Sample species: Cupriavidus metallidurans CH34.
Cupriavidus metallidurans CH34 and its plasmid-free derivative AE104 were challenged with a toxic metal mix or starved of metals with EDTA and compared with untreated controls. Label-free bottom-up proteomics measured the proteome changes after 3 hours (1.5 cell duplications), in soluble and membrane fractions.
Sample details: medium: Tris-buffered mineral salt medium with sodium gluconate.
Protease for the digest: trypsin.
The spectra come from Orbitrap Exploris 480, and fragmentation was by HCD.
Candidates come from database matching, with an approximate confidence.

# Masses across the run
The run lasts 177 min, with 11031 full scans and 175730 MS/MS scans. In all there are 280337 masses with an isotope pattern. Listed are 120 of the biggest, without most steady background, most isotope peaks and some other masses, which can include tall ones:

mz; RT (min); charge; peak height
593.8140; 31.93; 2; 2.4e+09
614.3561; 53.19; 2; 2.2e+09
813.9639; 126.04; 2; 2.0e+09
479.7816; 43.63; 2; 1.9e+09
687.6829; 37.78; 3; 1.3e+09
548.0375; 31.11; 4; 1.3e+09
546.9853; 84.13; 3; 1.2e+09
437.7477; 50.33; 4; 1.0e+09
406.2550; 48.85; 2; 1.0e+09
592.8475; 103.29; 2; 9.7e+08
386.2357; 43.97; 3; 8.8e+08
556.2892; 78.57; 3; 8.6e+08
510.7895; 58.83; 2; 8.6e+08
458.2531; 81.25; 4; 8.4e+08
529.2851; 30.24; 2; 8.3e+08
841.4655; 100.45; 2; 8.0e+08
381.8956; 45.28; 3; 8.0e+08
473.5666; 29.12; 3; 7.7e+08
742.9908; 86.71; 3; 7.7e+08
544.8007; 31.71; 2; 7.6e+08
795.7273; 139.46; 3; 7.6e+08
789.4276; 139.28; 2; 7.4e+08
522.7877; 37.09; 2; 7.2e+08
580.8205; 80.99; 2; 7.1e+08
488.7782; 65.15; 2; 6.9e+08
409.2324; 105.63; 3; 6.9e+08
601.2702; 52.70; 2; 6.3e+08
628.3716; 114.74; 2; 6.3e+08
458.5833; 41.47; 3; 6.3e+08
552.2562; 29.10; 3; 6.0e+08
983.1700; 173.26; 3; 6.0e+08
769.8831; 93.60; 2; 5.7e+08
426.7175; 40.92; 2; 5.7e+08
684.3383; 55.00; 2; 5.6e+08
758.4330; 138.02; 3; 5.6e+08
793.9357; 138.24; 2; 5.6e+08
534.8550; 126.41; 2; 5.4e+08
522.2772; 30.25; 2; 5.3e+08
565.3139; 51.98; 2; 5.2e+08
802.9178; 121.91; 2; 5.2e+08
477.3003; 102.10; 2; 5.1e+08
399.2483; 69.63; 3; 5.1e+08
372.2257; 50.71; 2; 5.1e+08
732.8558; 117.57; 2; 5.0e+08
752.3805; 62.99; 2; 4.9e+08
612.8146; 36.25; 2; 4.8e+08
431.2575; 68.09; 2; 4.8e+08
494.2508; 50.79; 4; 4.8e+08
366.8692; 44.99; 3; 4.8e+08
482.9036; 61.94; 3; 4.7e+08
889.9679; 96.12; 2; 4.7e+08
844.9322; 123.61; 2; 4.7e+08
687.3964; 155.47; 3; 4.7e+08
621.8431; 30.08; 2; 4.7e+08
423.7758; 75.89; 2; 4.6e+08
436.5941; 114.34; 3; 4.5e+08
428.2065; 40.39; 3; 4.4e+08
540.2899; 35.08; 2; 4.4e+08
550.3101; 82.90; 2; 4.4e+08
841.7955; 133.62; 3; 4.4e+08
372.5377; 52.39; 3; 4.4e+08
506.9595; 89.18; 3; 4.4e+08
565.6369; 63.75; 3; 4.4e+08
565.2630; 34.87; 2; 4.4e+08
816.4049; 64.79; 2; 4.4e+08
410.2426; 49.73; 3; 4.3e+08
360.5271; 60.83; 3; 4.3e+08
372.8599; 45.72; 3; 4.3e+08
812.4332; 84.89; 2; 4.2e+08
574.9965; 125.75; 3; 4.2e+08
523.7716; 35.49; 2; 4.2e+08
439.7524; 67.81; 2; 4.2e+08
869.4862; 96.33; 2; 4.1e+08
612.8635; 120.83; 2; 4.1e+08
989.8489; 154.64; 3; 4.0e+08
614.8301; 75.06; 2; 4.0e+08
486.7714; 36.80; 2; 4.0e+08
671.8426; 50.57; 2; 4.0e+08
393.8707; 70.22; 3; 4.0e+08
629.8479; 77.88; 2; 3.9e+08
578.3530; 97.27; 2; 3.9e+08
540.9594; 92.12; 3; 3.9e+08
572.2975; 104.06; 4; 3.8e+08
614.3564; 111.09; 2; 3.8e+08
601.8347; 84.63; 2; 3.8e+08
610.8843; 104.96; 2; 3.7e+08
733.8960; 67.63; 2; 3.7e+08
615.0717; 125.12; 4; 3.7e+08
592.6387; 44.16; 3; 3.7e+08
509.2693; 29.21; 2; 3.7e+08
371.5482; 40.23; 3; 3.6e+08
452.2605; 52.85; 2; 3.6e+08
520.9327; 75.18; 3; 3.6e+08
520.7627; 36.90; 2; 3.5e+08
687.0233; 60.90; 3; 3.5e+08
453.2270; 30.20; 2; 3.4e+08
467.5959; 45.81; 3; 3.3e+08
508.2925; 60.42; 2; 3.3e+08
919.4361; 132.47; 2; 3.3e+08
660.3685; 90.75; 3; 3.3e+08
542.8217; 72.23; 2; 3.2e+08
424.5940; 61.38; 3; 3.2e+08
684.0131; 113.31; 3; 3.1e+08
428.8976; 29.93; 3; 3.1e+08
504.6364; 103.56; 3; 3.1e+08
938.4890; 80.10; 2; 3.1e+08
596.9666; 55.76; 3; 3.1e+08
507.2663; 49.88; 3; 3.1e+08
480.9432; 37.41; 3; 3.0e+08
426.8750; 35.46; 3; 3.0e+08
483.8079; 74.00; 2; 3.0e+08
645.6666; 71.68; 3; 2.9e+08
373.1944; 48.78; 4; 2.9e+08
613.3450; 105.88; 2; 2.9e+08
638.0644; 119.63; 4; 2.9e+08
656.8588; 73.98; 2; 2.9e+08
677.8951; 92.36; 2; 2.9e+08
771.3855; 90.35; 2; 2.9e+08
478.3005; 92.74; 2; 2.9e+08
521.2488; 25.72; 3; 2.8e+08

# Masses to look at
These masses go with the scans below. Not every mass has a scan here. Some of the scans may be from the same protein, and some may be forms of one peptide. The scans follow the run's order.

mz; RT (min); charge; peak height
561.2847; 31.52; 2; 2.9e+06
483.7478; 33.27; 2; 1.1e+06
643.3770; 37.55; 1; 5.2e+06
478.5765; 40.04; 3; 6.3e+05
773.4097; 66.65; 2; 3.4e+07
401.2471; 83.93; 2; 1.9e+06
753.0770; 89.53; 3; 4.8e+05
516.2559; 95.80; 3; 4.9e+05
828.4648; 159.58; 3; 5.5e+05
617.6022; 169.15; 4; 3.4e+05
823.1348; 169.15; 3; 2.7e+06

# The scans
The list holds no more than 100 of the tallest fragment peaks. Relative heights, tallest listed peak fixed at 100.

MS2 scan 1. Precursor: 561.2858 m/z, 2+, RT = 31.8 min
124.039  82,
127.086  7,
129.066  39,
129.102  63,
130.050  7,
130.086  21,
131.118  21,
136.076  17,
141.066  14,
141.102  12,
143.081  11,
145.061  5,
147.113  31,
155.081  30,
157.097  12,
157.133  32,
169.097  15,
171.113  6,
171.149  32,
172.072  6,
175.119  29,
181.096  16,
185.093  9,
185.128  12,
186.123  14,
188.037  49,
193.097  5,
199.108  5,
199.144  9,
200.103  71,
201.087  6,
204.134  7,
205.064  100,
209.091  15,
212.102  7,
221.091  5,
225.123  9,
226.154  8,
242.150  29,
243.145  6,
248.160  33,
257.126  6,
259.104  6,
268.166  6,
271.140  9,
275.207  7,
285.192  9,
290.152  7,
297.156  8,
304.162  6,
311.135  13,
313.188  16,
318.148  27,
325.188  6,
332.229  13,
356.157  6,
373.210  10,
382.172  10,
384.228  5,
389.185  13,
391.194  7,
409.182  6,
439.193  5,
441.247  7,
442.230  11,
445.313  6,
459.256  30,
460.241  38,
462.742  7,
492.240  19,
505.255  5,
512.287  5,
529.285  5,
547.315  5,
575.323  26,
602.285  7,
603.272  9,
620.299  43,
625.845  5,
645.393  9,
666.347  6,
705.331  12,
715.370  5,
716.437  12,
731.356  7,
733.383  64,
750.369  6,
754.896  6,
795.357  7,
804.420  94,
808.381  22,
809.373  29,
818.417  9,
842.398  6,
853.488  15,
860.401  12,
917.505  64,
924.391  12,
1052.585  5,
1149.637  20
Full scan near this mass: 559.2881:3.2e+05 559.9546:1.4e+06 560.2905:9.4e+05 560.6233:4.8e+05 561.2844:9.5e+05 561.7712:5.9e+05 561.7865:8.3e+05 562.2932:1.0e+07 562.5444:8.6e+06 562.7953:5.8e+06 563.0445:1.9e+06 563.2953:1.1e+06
Call: GM(ox)IAIQTSER
Match confidence: 99%
Alternative assignments: -
Protein: DNA gyrase subunit A (gyrA, Q1LQH7)
Peak assignments:
| m/z | ion |
|---|---|
| 175.119 | y1 |
| 304.162 | y2 |
| 391.194 | y3 |
| 492.240 | y4 |
| 620.299 | y5 |
| 733.383 | y6 |
| 804.420 | y7 |
| 917.505 | y8 |
| 459.256 | y8^2+ |
| 205.064 | b2 |
| 318.148 | b3 |
| 389.185 | b4 |
| 602.285 | y5-18 |
| 603.272 | y5-17 |
| 715.370 | y6-18 |
| 141.066 | b2-64 |
| 325.188 | b4-64 |
| 290.152 | a3 |
| 529.285 | precursor-64^2+ |
| 313.188 | internal AIQ |

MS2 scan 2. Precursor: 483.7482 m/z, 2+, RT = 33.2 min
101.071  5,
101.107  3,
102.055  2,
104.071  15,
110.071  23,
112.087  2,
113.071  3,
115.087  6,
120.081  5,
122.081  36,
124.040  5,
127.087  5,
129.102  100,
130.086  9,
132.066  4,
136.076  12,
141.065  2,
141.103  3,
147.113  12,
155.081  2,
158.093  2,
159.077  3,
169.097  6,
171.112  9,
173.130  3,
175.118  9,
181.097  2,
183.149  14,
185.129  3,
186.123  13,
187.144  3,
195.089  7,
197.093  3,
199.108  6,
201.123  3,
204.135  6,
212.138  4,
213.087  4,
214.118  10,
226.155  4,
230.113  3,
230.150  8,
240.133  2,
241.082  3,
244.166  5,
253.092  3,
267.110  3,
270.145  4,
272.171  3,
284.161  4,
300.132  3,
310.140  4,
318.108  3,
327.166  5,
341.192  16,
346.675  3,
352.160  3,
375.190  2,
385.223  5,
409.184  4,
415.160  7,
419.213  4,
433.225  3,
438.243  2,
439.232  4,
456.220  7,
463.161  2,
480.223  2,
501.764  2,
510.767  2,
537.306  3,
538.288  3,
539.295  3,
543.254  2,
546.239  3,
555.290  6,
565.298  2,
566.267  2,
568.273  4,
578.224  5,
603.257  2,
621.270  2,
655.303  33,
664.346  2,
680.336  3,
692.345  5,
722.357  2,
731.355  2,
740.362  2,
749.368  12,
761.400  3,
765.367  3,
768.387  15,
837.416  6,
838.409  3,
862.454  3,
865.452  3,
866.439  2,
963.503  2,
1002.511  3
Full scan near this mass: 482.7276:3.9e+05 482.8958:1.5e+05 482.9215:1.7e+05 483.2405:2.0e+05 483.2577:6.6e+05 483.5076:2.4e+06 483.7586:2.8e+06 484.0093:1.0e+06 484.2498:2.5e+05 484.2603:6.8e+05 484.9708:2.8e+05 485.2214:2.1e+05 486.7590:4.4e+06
Call: TPISEYTR
Match confidence: 99%
Alternative assignments: -
Protein: DNA gyrase subunit A (gyrA, Q1LQH7)
Peak assignments:
| m/z | ion |
|---|---|
| 175.118 | y1 |
| 439.232 | y3 |
| 568.273 | y4 |
| 655.303 | y5 |
| 768.387 | y6 |
| 865.452 | y7 |
| 433.225 | y7^2+ |
| 199.108 | b2 |
| 158.093 | y1-17 |
| 181.097 | b2-18 |
| 171.112 | a2 |
| 102.055 | E immonium |
| 112.087 | R-17 immonium |
| 136.076 | Y immonium |

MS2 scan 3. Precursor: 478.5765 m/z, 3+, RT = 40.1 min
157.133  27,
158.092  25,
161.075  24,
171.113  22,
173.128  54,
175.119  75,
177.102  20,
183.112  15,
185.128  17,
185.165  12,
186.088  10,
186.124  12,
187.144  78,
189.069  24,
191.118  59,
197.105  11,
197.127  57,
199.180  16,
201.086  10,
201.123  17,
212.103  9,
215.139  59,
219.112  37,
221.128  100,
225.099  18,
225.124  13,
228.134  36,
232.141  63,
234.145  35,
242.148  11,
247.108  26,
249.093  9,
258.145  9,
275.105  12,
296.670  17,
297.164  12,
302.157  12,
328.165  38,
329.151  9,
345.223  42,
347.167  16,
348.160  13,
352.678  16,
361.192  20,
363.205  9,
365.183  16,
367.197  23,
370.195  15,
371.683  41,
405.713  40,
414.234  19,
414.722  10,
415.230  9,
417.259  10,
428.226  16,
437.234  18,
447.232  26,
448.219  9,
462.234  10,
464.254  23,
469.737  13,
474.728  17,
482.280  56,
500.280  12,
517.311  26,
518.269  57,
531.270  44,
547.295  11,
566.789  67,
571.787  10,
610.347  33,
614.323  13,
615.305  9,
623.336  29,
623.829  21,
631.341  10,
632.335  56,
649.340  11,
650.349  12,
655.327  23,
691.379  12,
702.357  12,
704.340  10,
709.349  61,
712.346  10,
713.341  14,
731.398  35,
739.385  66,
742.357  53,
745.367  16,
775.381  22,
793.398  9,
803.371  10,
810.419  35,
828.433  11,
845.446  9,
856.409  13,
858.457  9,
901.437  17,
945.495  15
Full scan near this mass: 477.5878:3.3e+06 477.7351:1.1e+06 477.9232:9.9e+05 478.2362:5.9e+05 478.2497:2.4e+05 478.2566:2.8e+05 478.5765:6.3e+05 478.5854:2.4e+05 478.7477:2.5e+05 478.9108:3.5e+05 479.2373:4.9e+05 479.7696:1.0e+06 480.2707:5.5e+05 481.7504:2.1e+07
Call: GMIAIQTSERN(deam)GR
Match confidence: 99%
Alternative assignments: -
Protein: DNA gyrase subunit A (gyrA, Q1LQH7)
Peak assignments:
| m/z | ion |
|---|---|
| 175.119 | y1 |
| 232.141 | y2 |
| 347.167 | y3 |
| 474.728 | y8^2+ |
| 531.270 | y9^2+ |
| 566.789 | y10^2+ |
| 623.336 | y11^2+ |
| 189.069 | b2 |
| 158.092 | y1-17 |
| 803.371 | y7-17 |
| 161.075 | a2 |

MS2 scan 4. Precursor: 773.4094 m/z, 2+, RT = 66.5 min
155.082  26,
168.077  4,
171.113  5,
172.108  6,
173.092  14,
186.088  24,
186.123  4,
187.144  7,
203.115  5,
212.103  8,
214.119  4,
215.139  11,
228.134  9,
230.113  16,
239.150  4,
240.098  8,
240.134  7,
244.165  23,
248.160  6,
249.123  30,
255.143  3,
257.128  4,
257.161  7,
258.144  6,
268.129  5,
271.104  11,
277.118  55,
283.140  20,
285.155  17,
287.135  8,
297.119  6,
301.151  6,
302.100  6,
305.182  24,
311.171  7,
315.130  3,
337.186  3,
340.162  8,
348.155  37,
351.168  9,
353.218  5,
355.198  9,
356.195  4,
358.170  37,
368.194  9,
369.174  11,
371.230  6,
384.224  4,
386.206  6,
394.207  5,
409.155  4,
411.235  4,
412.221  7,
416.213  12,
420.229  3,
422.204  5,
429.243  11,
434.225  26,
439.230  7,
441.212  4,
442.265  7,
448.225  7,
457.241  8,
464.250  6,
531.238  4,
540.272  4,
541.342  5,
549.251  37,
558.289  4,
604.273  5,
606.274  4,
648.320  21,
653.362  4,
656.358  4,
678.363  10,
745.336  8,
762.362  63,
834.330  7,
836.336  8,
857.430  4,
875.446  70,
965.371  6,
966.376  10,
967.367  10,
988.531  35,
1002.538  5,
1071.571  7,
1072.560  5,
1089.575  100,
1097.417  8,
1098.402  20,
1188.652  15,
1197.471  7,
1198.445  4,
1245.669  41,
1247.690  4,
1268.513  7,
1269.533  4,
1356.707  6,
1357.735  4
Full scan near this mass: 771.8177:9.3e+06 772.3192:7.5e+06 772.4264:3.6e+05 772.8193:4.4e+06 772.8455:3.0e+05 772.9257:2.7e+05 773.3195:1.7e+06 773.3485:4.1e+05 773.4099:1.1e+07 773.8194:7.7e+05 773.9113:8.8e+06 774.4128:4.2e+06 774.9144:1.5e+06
Call: ATQGVTLINVDEGTK
Match confidence: 99%
Alternative assignments: -
Protein: DNA gyrase subunit A (gyrA, Q1LQH7)
Peak assignments:
| m/z | ion |
|---|---|
| 248.160 | y2 |
| 305.182 | y3 |
| 434.225 | y4 |
| 549.251 | y5 |
| 648.320 | y6 |
| 762.362 | y7 |
| 875.446 | y8 |
| 988.531 | y9 |
| 1089.575 | y10 |
| 1188.652 | y11 |
| 1245.669 | y12 |
| 173.092 | b2 |
| 301.151 | b3 |
| 358.170 | b4 |
| 457.241 | b5 |
| 558.289 | b6 |
| 416.213 | y4-18 |
| 531.238 | y5-18 |
| 745.336 | y7-17 |
| 857.430 | y8-18 |
| 1071.571 | y10-18 |
| 1072.560 | y10-17 |
| 1356.707 | y13-17 |
| 678.363 | y13-18^2+ |
| 155.082 | b2-18 |
| 283.140 | b3-18 |
| 340.162 | b4-18 |
| 439.230 | b5-18 |
| 653.362 | b7-18 |
| 429.243 | a5 |
| 186.088 | internal QG |
| 186.123 | internal NV-28 |
| 187.144 | internal TL-28 |
| 212.103 | internal TQ-18 |
| 214.119 | internal NV |
| 215.139 | internal TL |
| 228.134 | internal IN |
| 230.113 | internal TQ |
| 240.134 | internal GVT-18 |
| 258.144 | internal GVT |
| 285.155 | internal QGV |
| 287.135 | internal TQG |
| 302.100 | internal DEG |
| 371.230 | internal GVTL |
| 386.206 | internal TQGV |
| 442.265 | internal TLIN |
Probably co-isolated: FEAVMMDDAC(cam)EPK (2+, m/z 771.82): y2 244.165, b2 277.118, b3 348.155, y5 604.273, y7 834.330, y8 965.371

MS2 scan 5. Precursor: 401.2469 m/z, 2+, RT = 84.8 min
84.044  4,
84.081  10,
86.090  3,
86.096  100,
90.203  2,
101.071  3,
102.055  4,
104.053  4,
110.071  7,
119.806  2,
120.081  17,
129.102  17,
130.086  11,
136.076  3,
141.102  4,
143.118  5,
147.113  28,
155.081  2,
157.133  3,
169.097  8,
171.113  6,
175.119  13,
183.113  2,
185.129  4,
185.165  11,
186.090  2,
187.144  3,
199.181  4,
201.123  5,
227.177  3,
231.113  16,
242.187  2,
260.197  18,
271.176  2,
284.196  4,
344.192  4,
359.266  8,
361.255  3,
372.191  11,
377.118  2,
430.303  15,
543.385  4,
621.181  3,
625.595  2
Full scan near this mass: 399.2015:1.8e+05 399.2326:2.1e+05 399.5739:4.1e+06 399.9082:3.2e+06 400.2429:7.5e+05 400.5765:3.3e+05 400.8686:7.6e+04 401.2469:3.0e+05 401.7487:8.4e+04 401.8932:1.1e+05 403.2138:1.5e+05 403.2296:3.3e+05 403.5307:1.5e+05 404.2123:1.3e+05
Call: no peptide assigned

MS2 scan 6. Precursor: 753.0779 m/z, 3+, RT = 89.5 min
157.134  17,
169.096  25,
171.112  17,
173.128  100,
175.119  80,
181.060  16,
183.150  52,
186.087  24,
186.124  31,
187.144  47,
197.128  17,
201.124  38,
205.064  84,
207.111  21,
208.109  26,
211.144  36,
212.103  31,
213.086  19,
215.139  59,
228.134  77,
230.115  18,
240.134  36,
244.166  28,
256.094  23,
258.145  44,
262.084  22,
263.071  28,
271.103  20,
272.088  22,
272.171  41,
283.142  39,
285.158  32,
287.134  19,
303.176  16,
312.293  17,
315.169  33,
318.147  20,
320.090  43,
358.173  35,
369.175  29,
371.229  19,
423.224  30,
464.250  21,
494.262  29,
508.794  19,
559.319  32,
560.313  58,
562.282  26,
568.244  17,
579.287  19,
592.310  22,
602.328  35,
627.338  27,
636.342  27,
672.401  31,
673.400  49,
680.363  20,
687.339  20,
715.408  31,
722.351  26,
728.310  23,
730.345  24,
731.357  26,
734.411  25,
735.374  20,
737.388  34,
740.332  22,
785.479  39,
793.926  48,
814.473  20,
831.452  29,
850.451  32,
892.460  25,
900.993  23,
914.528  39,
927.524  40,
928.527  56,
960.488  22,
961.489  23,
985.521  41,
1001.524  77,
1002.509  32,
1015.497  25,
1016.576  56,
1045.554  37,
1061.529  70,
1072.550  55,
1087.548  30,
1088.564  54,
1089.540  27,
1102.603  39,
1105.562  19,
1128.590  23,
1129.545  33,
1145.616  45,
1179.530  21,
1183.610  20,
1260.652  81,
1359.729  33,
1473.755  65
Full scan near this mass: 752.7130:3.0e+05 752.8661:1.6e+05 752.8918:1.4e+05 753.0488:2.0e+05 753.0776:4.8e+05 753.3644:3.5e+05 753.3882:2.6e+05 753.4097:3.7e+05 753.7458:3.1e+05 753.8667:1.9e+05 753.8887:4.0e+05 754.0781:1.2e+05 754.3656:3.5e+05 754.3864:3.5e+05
Against scan 4, this peptide measures about 711.41 Da heavier. Recurring here: scan 4's b4. Moved by the same mass: scan 4's y3 to 1016.576 (y9 here), y4 to 1145.616 (y10 here), y5 to 1260.652 (y11 here), y6 to 1359.729 (y12 here), y7 to 1473.755 (y13 here).
Call: ATQGVTLINVDEGTK(cam)LSGLQR
Match confidence: 70%
Alternative assignments: -
Protein: DNA gyrase subunit A (gyrA, Q1LQH7), if the peptide is right
Peak assignments:
| m/z | ion |
|---|---|
| 175.119 | y1 |
| 303.176 | y2 |
| 560.313 | y5 |
| 673.400 | y6 |
| 1016.576 | y9 |
| 508.794 | y9^2+ |
| 1145.616 | y10 |
| 1260.652 | y11 |
| 1359.729 | y12 |
| 680.363 | y12^2+ |
| 1473.755 | y13 |
| 737.388 | y13^2+ |
| 793.926 | y14^2+ |
| 900.993 | y16^2+ |
| 358.173 | b4 |
| 1128.590 | y10-17 |
| 283.142 | b3-18 |
| 240.134 | internal GVT-18 |
| 258.145 | internal GVT |
| 285.158 | internal QGV |
| 287.134 | internal TQG |
| 371.229 | internal GVTL |

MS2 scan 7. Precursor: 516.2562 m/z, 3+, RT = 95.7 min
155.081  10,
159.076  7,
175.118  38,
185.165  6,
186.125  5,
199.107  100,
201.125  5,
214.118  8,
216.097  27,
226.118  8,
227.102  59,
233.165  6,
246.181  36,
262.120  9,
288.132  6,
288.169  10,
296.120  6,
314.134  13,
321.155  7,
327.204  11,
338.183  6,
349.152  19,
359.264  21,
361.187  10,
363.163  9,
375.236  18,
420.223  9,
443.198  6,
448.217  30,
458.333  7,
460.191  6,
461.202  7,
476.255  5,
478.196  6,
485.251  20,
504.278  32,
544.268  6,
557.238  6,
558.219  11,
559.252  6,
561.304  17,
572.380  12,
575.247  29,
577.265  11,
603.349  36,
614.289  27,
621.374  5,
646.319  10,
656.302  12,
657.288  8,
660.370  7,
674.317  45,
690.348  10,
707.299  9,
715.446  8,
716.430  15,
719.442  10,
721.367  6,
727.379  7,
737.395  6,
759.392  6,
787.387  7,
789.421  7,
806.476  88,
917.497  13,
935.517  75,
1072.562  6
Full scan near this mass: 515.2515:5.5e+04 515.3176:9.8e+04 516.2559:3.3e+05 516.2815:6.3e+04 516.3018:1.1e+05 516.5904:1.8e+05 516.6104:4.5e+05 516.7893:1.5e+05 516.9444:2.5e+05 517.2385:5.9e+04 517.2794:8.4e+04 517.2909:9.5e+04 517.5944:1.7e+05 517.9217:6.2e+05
Call: unidentified

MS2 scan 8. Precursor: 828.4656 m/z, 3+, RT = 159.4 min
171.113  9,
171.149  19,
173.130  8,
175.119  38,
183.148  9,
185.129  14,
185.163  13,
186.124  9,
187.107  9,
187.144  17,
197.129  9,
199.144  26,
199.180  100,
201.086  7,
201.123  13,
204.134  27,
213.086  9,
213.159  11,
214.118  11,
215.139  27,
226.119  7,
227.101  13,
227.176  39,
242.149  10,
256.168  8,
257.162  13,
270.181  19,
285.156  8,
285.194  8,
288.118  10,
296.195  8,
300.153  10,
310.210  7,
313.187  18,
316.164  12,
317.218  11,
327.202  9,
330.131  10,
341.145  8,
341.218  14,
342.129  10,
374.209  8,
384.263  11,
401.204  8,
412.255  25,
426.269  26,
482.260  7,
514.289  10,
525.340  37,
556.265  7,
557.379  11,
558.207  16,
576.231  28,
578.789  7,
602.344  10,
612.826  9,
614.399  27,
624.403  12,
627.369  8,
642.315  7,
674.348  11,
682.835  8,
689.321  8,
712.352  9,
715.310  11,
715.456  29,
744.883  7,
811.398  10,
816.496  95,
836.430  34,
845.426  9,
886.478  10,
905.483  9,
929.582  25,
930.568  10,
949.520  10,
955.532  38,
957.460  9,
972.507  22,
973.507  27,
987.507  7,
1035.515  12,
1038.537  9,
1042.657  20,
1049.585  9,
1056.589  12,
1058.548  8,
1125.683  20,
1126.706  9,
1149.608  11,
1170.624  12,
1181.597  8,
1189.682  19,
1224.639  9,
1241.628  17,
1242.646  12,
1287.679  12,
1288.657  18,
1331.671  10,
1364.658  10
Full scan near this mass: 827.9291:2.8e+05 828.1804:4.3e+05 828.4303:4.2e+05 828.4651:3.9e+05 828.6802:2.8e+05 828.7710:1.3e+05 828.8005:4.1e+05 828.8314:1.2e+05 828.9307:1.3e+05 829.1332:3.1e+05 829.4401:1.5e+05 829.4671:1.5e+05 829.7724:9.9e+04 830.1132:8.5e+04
Call: VVAAALVSPEDEIM(ox)LITTGGVLIR
Match confidence: 99%
Alternative assignments: -
Protein: DNA gyrase subunit A (gyrA, Q1LQH7)
Peak assignments:
| m/z | ion |
|---|---|
| 175.119 | y1 |
| 557.379 | y5 |
| 614.399 | y6 |
| 715.456 | y7 |
| 816.496 | y8 |
| 929.582 | y9 |
| 1042.657 | y10 |
| 1189.682 | y11 |
| 199.144 | b2 |
| 270.181 | b3 |
| 341.218 | b4 |
| 412.255 | b5 |
| 525.340 | b6 |
| 624.403 | b7 |
| 1181.597 | b12 |
| 384.263 | y3-17 |
| 171.149 | a2 |
| 214.118 | internal AAA |
| 242.149 | internal VAA |
| 313.187 | internal VAAA |
| 327.202 | internal AAAL |
| 342.129 | internal PED |
| 374.209 | internal IM(ox)L |
Probably co-isolated: ITGEILPAYEDILTPEALALVDK (3+, m/z 828.79): b2 215.139, b4 401.204, b5 514.289, b6 627.369, y10 1056.589

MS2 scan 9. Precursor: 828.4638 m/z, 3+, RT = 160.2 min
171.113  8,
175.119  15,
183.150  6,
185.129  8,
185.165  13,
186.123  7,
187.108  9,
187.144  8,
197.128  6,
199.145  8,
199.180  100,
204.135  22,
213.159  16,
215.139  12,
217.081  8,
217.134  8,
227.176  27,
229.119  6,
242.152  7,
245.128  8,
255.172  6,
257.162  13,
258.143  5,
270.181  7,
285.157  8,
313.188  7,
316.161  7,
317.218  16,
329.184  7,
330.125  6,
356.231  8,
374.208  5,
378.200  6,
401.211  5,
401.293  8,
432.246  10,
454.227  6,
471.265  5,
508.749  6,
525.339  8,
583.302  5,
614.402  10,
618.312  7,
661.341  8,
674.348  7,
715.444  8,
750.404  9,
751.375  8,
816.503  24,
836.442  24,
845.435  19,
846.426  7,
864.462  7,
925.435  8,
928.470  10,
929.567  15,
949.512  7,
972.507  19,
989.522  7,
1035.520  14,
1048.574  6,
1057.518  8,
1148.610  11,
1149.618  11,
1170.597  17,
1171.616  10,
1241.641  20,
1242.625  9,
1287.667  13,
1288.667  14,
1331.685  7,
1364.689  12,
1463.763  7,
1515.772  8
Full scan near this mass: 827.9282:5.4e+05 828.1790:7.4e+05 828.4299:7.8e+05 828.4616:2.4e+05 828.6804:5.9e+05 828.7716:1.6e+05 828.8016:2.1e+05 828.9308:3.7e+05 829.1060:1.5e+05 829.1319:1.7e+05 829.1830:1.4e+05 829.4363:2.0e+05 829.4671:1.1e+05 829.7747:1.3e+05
The same precursor as scan 8. Recurring here: that scan's b2, b3, b6, y1, y6, y7, y8 and y9.
Call: VVAAALVSPEDEIM(ox)LITTGGVLIR
Match confidence: 90%
Alternative assignments: -
Protein: DNA gyrase subunit A (gyrA, Q1LQH7)
Peak assignments:
| m/z | ion |
|---|---|
| 175.119 | y1 |
| 401.293 | y3 |
| 614.402 | y6 |
| 715.444 | y7 |
| 816.503 | y8 |
| 929.567 | y9 |
| 199.145 | b2 |
| 270.181 | b3 |
| 525.339 | b6 |

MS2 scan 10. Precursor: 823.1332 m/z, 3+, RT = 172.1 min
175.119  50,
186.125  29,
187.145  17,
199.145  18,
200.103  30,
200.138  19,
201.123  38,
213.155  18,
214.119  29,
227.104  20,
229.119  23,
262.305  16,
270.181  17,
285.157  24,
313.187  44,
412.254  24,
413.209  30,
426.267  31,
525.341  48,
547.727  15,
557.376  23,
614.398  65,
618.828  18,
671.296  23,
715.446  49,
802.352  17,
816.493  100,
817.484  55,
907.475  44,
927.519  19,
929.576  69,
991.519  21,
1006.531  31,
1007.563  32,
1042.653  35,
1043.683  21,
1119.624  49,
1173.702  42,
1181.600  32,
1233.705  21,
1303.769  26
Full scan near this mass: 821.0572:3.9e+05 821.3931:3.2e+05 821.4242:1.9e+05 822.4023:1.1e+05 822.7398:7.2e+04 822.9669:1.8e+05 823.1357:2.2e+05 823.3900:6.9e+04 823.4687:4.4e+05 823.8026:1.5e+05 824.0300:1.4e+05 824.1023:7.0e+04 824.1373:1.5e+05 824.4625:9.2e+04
Relative to scan 9, this peptide measures about 15.99 Da lighter. Recurring here: scan 9's b2, b3, b6, y1, y6, y7, y8 and y9.
Call: VVAAALVSPEDEIMLITTGGVLIR
Match confidence: 99%
Alternative assignments: -
Protein: DNA gyrase subunit A (gyrA, Q1LQH7)
Peak assignments:
| m/z | ion |
|---|---|
| 175.119 | y1 |
| 557.376 | y5 |
| 614.398 | y6 |
| 715.446 | y7 |
| 816.493 | y8 |
| 929.576 | y9 |
| 1042.653 | y10 |
| 1173.702 | y11 |
| 199.145 | b2 |
| 270.181 | b3 |
| 412.254 | b5 |
| 525.341 | b6 |
| 1181.600 | b12 |
| 214.119 | internal AAA |
| 227.104 | internal PE |
| 313.187 | internal VAAA |

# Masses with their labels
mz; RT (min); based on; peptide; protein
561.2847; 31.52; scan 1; GM(ox)IAIQTSER; gyrA
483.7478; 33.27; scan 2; TPISEYTR; gyrA
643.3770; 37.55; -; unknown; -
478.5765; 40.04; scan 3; GMIAIQTSERN(deam)GR; gyrA
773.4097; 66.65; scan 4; ATQGVTLINVDEGTK; gyrA
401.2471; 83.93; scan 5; unknown; -
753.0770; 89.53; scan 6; ATQGVTLINVDEGTK(cam)LSGLQR (uncertain); gyrA, if the peptide is right
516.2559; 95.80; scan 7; unknown; -
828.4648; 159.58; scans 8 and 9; VVAAALVSPEDEIM(ox)LITTGGVLIR; gyrA
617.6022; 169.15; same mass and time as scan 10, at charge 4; VVAAALVSPEDEIMLITTGGVLIR; gyrA
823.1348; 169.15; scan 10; VVAAALVSPEDEIMLITTGGVLIR; gyrA

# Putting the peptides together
- Scans 1, 2, 3, 4, 8, 9 and 10: 5 peptides of DNA gyrase subunit A (gyrA, Q1LQH7). These scans cover residues 779-786, 793-829 and 841-855 of its 897 residues. Scan 6 may belong here too.